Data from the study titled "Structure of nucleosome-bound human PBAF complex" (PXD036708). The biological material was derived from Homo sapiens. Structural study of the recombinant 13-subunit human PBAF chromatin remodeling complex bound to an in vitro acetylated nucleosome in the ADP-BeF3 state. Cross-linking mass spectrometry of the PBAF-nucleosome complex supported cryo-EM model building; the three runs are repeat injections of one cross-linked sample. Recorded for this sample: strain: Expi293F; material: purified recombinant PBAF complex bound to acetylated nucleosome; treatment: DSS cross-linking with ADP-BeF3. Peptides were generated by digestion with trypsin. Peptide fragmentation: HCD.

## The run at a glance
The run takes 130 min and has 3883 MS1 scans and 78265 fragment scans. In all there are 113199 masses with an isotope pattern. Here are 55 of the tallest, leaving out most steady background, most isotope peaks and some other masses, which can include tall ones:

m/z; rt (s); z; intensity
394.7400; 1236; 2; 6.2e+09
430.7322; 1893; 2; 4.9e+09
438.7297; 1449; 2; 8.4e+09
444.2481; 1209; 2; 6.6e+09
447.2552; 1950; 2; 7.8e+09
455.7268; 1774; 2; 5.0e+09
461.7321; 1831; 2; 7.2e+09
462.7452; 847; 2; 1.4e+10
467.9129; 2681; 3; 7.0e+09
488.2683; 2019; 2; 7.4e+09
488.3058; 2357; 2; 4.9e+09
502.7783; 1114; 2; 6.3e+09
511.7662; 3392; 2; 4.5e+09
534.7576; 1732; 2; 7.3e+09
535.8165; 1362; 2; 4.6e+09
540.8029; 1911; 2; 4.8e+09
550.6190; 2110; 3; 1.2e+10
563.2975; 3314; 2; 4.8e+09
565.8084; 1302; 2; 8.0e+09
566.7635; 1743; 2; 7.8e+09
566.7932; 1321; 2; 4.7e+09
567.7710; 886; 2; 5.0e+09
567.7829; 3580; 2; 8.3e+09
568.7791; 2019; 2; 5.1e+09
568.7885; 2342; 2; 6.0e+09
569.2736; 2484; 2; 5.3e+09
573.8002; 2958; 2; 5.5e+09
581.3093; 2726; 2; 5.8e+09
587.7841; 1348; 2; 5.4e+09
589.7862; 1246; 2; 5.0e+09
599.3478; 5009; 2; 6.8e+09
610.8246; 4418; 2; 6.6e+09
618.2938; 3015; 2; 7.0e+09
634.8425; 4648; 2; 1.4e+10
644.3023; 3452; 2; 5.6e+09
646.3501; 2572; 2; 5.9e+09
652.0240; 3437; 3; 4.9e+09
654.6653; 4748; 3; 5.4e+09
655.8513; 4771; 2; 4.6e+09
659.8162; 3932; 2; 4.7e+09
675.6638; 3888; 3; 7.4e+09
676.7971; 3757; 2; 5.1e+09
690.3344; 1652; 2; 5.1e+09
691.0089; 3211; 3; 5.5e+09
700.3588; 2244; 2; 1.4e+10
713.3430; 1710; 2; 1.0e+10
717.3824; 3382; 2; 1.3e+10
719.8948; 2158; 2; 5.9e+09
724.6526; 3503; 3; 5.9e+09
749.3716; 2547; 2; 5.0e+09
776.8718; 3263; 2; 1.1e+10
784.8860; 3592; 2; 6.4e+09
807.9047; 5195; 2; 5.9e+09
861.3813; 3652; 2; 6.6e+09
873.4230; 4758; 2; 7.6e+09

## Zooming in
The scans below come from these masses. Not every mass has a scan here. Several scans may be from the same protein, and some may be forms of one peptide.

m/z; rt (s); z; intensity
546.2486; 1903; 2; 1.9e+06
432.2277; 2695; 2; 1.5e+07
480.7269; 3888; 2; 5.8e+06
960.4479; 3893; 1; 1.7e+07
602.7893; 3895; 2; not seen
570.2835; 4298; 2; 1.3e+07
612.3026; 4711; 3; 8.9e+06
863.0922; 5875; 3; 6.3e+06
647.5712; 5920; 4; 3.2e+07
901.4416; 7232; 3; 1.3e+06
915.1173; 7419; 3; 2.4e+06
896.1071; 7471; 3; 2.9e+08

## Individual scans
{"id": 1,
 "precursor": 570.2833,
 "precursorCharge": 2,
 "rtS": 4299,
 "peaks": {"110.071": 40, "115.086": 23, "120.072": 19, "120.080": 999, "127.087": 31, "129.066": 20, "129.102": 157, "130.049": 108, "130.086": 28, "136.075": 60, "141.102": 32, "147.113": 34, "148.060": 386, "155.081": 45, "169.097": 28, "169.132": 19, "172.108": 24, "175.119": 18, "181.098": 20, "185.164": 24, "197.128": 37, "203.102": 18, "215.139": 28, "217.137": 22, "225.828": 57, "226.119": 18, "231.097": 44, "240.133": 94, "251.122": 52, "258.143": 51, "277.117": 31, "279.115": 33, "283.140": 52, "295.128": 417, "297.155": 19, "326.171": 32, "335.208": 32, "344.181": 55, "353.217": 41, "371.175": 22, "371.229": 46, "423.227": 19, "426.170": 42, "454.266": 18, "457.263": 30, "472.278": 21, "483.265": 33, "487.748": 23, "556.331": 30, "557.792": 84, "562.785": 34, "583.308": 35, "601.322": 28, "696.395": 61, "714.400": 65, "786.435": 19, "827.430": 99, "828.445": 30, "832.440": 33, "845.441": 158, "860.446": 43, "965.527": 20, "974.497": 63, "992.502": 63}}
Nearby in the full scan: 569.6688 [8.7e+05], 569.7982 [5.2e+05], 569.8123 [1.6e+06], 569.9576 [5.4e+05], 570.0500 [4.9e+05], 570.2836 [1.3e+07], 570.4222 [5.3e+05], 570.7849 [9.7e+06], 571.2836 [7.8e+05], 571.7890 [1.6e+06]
Matched peaks:
120.080 imm F
295.128 y2
148.060 y1
845.441 b7
130.049 y1-H2O
827.430 b7-H2O
240.133 b2-H2O
714.400 b6
974.497 b8-H2O
992.502 b8
696.395 b6-H2O
344.181 internal LTE
251.122 internal MF-CO
258.143 b2
371.229 b3
231.097 internal TE
426.170 y3
353.217 b3-H2O
197.128 internal LT-H2O
583.308 b5-H2O
279.115 internal MF
326.171 internal LTE-H2O
277.117 y2-H2O
457.263 internal LTEL
215.139 internal LT
601.322 b5
487.748 b8-H2O++
472.278 b4
423.227 b7++
454.266 b4-H2O
203.102 internal TE-CO
Rank 1: EKLTELMFE
Confidence: very strong
Source protein: Actin-like protein 6A (ACTL6A, O96019) (or a close relative)

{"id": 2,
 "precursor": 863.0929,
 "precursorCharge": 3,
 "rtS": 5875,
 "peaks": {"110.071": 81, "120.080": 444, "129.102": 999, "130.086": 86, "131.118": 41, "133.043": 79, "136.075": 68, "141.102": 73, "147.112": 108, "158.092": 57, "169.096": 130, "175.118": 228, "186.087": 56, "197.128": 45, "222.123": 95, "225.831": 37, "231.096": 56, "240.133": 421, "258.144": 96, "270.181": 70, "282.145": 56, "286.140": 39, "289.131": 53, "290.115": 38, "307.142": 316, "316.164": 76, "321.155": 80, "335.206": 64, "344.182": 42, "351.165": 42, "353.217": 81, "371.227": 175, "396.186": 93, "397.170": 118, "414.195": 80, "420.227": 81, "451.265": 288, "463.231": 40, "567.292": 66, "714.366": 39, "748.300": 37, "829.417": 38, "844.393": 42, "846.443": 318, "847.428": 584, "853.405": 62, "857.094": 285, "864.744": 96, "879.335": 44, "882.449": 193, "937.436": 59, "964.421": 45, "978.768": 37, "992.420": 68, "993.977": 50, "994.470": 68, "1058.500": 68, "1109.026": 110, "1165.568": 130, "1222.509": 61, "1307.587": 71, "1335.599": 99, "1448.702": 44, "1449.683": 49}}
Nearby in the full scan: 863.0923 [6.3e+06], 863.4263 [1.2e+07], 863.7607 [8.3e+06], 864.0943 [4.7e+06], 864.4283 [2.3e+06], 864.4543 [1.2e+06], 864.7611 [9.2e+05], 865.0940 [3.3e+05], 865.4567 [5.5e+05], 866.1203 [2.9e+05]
Matched peaks:
129.102 y1-H2O
120.080 imm F
240.133 b2-H2O
307.142 y2
857.094 precursor-H2O+++
882.449 y7
371.227 b3
1165.568 y18++
1109.026 y17++
147.112 y1
258.144 b2
130.086 y1-NH3
353.217 b3-H2O
420.227 y3
110.071 imm H
133.043 imm C(cam)
316.164 internal PAF
136.075 imm Y
1058.500 y16++
567.292 y4
853.405 b13++
937.436 y14++
289.131 y2-H2O
993.977 y15++
1449.683 y11-NH3
344.182 internal LTE
463.231 internal PAFF
714.366 y5
290.115 y2-NH3
Rank 1: EKLTELMFEH(cam)YNIPAFFLC(cam)K
Confidence: very weak
Runners-up: EKLTELM(cam)FEHYNIPAFFLC(cam)K (very weak); EKLTELMFE(cam)HYNIPAFFLC(cam)K (very weak)
The peaks do not settle the modification site.
Source protein: Actin-like protein 6A (ACTL6A, O96019), if the peptide is right

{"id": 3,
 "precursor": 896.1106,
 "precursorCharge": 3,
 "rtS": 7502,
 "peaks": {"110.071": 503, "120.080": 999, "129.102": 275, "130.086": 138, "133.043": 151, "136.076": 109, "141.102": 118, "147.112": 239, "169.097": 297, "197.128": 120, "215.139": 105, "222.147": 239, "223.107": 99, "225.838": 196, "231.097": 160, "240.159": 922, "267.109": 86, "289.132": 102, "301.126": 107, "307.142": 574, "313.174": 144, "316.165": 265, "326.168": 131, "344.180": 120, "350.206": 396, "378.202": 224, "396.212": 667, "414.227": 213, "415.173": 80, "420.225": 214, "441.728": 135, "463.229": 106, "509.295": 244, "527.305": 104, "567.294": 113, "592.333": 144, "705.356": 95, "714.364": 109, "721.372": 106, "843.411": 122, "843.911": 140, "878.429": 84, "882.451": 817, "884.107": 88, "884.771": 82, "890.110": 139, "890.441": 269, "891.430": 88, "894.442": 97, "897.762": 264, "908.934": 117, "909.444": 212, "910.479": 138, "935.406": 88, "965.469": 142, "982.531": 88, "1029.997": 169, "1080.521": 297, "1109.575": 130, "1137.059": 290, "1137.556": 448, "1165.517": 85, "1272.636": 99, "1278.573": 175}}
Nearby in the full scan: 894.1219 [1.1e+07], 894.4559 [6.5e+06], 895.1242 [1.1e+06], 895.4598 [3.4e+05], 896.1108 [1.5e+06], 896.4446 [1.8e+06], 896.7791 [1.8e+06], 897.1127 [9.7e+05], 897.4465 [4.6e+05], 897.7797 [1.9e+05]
Matched peaks:
120.080 imm F
882.451 y7
307.142 y2
110.071 imm H
1137.556 y18++ isotope
169.097 internal PA
1080.521 y17++
1137.059 y18++
129.102 y1-H2O
890.441 precursor-NH3+++
316.165 internal PAF
147.112 y1
420.225 y3
1029.997 y16++
231.097 internal TE
133.043 imm C(cam)
965.469 y15++
843.911 y13++ isotope
890.110 precursor-H2O+++
130.086 y1-NH3
441.728 y7++
326.168 internal LTE-H2O
1109.575 y9
843.411 y13++
197.128 internal LT-H2O
344.180 internal LTE
141.102 internal PA-CO
908.934 y14++
567.294 y4
136.076 imm Y
714.364 y5
301.126 internal HY
463.229 internal PAFF
215.139 internal LT
289.132 y2-H2O
1272.636 y10
894.442 b14-NH3++
705.356 y11++
267.109 internal EH
415.173 internal HYN
Rank 1: REKLTELMFEHYNIPAFFLC(cam)K
Confidence: strong
Source protein: Actin-like protein 6A (ACTL6A, O96019)

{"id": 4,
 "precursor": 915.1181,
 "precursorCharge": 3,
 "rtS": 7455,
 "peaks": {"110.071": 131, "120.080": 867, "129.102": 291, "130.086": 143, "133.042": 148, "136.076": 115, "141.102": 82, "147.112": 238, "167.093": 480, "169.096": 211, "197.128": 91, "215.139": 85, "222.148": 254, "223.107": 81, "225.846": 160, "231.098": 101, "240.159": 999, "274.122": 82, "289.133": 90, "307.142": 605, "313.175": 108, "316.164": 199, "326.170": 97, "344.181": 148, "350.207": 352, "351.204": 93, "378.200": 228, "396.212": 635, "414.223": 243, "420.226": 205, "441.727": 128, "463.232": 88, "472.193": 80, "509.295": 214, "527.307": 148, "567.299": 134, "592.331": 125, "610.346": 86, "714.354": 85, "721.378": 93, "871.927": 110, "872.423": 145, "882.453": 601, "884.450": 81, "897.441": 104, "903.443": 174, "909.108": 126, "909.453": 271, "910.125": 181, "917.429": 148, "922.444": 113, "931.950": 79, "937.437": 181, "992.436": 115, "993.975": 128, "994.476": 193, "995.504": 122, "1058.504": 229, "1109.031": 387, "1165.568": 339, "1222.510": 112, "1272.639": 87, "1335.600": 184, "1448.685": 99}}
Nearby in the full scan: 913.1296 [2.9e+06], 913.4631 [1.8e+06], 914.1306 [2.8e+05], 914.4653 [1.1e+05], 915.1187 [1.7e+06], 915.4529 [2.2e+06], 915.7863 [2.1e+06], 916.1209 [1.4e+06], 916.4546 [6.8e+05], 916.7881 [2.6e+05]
Matched peaks:
120.080 imm F
307.142 y2
882.453 y7
1109.031 y17++
1165.568 y18++
129.102 y1-H2O
909.453 precursor-NH3+++
147.112 y1
1058.504 y16++
169.096 internal PA
420.226 y3
316.164 internal PAF
994.476 y15++ isotope
937.437 y14++
344.181 internal LTE
133.042 imm C(cam)
872.423 y13++ isotope
130.086 y1-NH3
567.299 y4
110.071 imm H
441.727 y7++
993.975 y15++
136.076 imm Y
871.927 y13++
231.098 internal TE
326.170 internal LTE-H2O
197.128 internal LT-H2O
289.133 y2-H2O
463.232 internal PAFF
1272.639 y10
714.354 y5
215.139 internal LT
141.102 internal PA-CO
274.122 internal LC(cam)
472.193 internal H(cam)YN
Rank 1: REKLTELMFEH(cam)YNIPAFFLC(cam)K
Confidence: very weak
Runners-up: REKLTELMFE(cam)HYNIPAFFLC(cam)K (very weak); REKLTELM(cam)FEHYNIPAFFLC(cam)K (very weak)
The peaks do not settle the modification site.
Source protein: Actin-like protein 6A (ACTL6A, O96019), if the peptide is right

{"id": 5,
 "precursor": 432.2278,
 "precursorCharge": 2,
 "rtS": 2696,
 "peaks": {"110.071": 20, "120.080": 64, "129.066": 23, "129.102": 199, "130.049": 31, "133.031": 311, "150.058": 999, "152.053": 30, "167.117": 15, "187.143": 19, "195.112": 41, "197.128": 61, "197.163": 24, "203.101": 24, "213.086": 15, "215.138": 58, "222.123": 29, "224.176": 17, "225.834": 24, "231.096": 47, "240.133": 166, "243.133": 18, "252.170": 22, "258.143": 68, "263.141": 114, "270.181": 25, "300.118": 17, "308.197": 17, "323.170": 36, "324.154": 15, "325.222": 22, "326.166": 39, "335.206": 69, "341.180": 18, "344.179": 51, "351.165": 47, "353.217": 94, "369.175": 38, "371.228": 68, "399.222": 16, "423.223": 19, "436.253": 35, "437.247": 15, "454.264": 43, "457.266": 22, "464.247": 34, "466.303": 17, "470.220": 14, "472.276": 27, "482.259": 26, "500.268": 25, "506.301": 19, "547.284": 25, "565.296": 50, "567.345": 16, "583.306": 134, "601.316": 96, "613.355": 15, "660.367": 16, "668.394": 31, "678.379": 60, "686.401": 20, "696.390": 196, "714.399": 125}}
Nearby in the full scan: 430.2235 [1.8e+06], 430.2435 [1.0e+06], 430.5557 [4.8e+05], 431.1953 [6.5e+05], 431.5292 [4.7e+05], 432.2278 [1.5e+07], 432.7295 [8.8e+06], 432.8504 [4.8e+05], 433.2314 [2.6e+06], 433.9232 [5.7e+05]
Against scan 1, the neutral mass is about 276.11 Da lighter. Shared peaks include that scan's b2, b3, b4, b5 and b6. Shifted by that mass: scan 1's y3 to 150.058 (y1 here).
Matched peaks:
150.058 y1
696.390 b6-H2O
240.133 b2-H2O
583.306 b5-H2O
714.399 b6
263.141 y2
601.316 b5
353.217 b3-H2O
371.228 b3
258.143 b2
197.128 internal LT-H2O
215.138 internal LT
344.179 internal LTE
231.096 internal TE
454.264 b4-H2O
472.276 b4
203.101 internal TE-CO
457.266 internal LTEL
686.401 a6
423.223 precursor-H2O++
187.143 internal LT-CO
243.133 internal EL
213.086 internal TE-H2O
Rank 1: EKLTELM
Confidence: very strong
Source protein: Actin-like protein 6A (ACTL6A, O96019) (or a close relative)

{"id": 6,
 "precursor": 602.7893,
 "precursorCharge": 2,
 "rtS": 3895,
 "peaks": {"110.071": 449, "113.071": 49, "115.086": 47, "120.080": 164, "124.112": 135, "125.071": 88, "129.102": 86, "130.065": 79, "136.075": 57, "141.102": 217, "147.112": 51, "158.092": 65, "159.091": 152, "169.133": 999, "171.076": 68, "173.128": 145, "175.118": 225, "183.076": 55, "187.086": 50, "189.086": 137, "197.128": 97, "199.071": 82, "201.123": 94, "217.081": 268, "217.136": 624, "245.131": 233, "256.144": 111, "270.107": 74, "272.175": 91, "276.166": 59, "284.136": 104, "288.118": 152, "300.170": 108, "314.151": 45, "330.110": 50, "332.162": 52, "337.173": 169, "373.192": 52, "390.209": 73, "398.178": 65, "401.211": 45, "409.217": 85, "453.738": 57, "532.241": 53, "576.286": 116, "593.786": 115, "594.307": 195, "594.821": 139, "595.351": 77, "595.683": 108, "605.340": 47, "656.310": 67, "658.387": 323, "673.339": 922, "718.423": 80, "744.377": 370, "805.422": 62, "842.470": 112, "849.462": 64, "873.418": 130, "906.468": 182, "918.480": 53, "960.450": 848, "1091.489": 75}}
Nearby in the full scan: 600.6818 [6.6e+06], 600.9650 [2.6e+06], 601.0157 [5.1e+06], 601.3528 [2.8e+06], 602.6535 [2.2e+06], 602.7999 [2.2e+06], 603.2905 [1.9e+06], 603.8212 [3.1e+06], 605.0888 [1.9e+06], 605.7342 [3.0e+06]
Matched peaks:
673.339 y5
960.450 y8
217.136 a2
744.377 y6
217.081 internal SE
245.131 b2
175.118 y1
337.173 y5++
288.118 internal SEA
159.091 imm W
189.086 internal SE-CO
873.418 y7
576.286 y4
593.786 precursor-H2O++
256.144 internal PW-CO
284.136 internal PW
199.071 internal SE-H2O
1091.489 y9
270.107 internal SEA-H2O
390.209 y3
656.310 y5-NH3
398.178 internal PWN
158.092 y1-NH3
276.166 y2
532.241 b5
332.162 b3
314.151 b3-H2O
Rank 1: LMSEAPWNTR
Confidence: very strong
Source protein: Actin-like protein 6A (ACTL6A, O96019) (or a close relative)

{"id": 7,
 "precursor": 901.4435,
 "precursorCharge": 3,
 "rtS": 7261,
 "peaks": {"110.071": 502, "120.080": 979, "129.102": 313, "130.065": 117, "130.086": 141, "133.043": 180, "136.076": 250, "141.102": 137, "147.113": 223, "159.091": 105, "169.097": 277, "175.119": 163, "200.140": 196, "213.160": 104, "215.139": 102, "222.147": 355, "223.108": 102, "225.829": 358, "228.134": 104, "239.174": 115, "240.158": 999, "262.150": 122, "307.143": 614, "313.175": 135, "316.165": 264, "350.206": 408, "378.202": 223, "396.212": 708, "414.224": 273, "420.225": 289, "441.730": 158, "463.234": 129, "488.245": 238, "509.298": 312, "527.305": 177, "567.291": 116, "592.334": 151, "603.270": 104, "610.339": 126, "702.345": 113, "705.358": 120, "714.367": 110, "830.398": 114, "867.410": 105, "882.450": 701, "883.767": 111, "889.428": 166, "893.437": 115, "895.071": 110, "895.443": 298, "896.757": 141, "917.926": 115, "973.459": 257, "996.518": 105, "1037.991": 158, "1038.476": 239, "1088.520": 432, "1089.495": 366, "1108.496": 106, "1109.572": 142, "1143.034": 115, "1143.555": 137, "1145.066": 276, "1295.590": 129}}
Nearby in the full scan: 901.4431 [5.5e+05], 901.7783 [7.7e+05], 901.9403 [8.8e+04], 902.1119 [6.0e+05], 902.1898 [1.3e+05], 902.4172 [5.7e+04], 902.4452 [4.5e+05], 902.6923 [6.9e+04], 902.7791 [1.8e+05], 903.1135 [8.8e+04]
Compared with scan 3, the neutral mass is about 16.00 Da heavier. Shared peaks include scan 3's y2, y3, y4, y5, y7, y7++, y9 and y11++. Moved by the same mass, divided by the ion's charge: scan 3's y15++ to 973.459, y16++ to 1037.991, y17++ to 1088.520, y18++ to 1145.066.
Matched peaks:
120.080 imm F
882.450 y7
307.143 y2
110.071 imm H
1088.520 y17++
129.102 y1-H2O
895.443 precursor-H2O+++
420.225 y3
1145.066 y18++
316.165 internal PAF
973.459 y15++
136.076 imm Y
147.113 y1
133.043 imm C(cam)
441.730 y7++
1037.991 y16++
1109.572 y9
130.086 y1-NH3
463.234 internal PAFF
705.358 y11++
567.291 y4
714.367 y5
Rank 1: REKLTELM(ox)FEHYNIPAFFLC(cam)K
Confidence: strong
Source protein: Actin-like protein 6A (ACTL6A, O96019)

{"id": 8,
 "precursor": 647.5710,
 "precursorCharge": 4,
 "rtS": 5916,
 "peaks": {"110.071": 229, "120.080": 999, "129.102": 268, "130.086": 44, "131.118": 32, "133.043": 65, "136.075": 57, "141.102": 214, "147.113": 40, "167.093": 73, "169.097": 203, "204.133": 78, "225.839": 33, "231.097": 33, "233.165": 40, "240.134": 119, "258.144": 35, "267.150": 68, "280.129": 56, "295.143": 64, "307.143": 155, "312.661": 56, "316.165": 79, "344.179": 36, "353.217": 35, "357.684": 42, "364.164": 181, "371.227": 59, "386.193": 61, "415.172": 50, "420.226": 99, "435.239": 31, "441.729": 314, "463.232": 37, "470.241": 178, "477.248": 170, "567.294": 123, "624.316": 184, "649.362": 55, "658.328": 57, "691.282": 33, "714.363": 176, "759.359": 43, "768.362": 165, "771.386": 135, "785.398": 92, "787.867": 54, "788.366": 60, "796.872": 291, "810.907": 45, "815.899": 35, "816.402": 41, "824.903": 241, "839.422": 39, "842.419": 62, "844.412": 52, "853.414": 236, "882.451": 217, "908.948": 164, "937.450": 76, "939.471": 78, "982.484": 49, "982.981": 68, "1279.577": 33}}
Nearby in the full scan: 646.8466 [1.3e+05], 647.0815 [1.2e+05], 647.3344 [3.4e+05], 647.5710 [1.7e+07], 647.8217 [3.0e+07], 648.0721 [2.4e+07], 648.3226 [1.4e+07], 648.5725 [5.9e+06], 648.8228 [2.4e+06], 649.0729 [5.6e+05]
Matched peaks: no assignments
Rank 1: unidentified

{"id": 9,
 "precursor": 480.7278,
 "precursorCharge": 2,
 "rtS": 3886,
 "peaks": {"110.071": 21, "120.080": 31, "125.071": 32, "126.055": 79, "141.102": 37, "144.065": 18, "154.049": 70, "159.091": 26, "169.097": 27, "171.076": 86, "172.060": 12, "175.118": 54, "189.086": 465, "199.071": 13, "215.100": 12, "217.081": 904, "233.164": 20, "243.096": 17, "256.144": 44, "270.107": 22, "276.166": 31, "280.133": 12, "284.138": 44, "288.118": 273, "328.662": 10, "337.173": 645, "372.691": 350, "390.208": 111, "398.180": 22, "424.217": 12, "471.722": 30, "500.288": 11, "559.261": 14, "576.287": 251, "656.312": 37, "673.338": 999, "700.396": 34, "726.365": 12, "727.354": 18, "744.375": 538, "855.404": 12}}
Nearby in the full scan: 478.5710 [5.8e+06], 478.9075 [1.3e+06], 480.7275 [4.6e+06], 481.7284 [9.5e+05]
Relative to scan 6, the neutral mass is about 244.12 Da lighter. The peaks in common include that scan's y1, y2, y3, y4, y5, y5++ and y6. Shifted by that mass: scan 6's b5 to 288.118 (b3 here).
Matched peaks:
673.338 y5
217.081 b2
337.173 y5++
744.375 y6
189.086 a2
372.691 y6++
288.118 b3
576.287 y4
390.208 y3
175.118 y1
284.138 internal PW
256.144 internal PW-CO
656.312 y5-NH3
141.102 internal AP-CO
276.166 y2
471.722 precursor-H2O++
169.097 internal AP
159.091 imm W
398.180 internal PWN
270.107 b3-H2O
727.354 y6-NH3
559.261 y4-NH3
199.071 b2-H2O
726.365 y6-H2O
280.133 y4-NH3++
855.404 y7-H2O
328.662 y5-NH3++
Rank 1: SEAPWNTR
Confidence: very strong
Source protein: Actin-like protein 6A (ACTL6A, O96019) (or a close relative)

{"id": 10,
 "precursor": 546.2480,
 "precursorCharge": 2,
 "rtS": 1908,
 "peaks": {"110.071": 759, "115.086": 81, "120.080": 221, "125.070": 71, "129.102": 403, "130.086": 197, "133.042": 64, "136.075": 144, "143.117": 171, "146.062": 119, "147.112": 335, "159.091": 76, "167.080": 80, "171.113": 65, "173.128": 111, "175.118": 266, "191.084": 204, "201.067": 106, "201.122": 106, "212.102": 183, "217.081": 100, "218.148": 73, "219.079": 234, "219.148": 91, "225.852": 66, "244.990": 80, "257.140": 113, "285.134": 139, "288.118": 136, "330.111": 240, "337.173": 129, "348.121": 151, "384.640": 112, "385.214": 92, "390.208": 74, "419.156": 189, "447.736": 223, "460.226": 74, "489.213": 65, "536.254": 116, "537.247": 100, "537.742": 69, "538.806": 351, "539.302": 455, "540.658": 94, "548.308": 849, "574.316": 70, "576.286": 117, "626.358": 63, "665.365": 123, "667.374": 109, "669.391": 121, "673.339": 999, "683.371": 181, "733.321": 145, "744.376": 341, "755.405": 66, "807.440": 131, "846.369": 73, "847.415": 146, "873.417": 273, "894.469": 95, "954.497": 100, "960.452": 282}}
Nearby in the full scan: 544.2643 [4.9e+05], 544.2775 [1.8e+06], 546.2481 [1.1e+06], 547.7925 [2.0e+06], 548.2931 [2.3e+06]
Against scan 6, the neutral mass is about 113.08 Da lighter. The peaks in common include scan 6's y1, y3, y4, y5, y5++, y6, y7 and y8. Moved by the same mass: that scan's b3 to 219.079 (b2 here), b5 to 419.156 (b4 here).
Matched peaks:
673.339 y5
744.376 y6
960.452 y8
873.417 y7
175.118 y1
330.111 b3-H2O
219.079 b2
191.084 a2
419.156 b4
348.121 b3
288.118 internal SEA
337.173 y5++
576.286 y4
201.067 b2-H2O
537.247 precursor-H2O++
159.091 imm W
390.208 y3
Rank 1: MSEAPWNTR
Confidence: very strong
Source protein: Actin-like protein 6A (ACTL6A, O96019) (or a close relative)

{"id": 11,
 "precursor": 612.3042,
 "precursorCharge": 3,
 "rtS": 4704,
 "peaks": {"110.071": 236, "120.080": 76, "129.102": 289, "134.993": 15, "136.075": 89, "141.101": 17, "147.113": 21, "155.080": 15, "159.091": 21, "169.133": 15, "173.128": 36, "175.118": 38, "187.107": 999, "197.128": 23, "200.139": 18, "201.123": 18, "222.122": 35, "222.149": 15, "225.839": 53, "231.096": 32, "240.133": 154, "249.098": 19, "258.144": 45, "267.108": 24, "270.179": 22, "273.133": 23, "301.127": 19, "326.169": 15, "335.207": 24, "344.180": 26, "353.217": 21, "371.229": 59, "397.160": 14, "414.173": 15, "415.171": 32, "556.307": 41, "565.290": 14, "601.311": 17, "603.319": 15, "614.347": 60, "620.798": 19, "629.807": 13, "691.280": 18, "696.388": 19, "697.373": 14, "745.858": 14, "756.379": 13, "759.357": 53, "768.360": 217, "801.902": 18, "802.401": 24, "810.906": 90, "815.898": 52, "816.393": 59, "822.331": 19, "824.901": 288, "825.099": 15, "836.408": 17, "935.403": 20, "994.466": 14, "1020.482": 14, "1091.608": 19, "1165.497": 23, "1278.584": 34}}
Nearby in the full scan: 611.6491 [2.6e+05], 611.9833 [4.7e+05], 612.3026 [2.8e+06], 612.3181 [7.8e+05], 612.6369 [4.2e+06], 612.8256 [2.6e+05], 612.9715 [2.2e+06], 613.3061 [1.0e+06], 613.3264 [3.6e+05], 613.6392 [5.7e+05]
Against scan 1, this peptide measures about 695.34 Da heavier. Recurring here: scan 1's b2, b3 and b5.
Matched peaks:
187.107 y2
824.901 b13++
110.071 imm H
768.360 b12++
240.133 b2-H2O
136.075 imm Y
120.080 imm F
371.229 b3
816.393 b13-NH3++
759.357 b12-H2O++
815.898 b13-H2O++
258.144 b2
231.096 internal TE
415.171 internal HYN
344.180 internal LTE
267.108 internal EH
273.133 internal HY-CO
353.217 b3-H2O
301.127 internal HY
249.098 internal EH-H2O
696.388 b6-H2O
620.798 b10-H2O++
601.311 b5
414.173 internal FEH
326.169 internal LTE-H2O
697.373 b6-NH3
629.807 b10++
Rank 1: EKLTELMFEHYNIPA
Confidence: strong
Source protein: Actin-like protein 6A (ACTL6A, O96019)

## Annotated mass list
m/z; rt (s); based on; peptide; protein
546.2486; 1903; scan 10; MSEAPWNTR; ACTL6A (or a close relative)
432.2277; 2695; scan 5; EKLTELM; ACTL6A (or a close relative)
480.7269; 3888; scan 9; SEAPWNTR; ACTL6A (or a close relative)
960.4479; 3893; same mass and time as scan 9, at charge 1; SEAPWNTR; ACTL6A (or a close relative)
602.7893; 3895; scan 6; LMSEAPWNTR; ACTL6A (or a close relative)
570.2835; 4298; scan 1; EKLTELMFE; ACTL6A (or a close relative)
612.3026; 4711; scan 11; EKLTELMFEHYNIPA; ACTL6A
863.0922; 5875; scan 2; EKLTELMFEH(cam)YNIPAFFLC(cam)K (only a guess); ACTL6A, if the peptide is right
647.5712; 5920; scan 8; unassigned; -
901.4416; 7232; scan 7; REKLTELM(ox)FEHYNIPAFFLC(cam)K; ACTL6A
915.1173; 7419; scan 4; REKLTELMFEH(cam)YNIPAFFLC(cam)K (only a guess); ACTL6A, if the peptide is right
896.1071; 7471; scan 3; REKLTELMFEHYNIPAFFLC(cam)K; ACTL6A

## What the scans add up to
- Scans 1, 3, 5, 6, 7, 9, 10 and 11: 7 peptides of Actin-like protein 6A (ACTL6A, O96019). These scans cover residues 121-130 and 133-153 of its 429 residues. 5 of the peptides could also come from a close relative. Scans 2 and 4 may belong here too.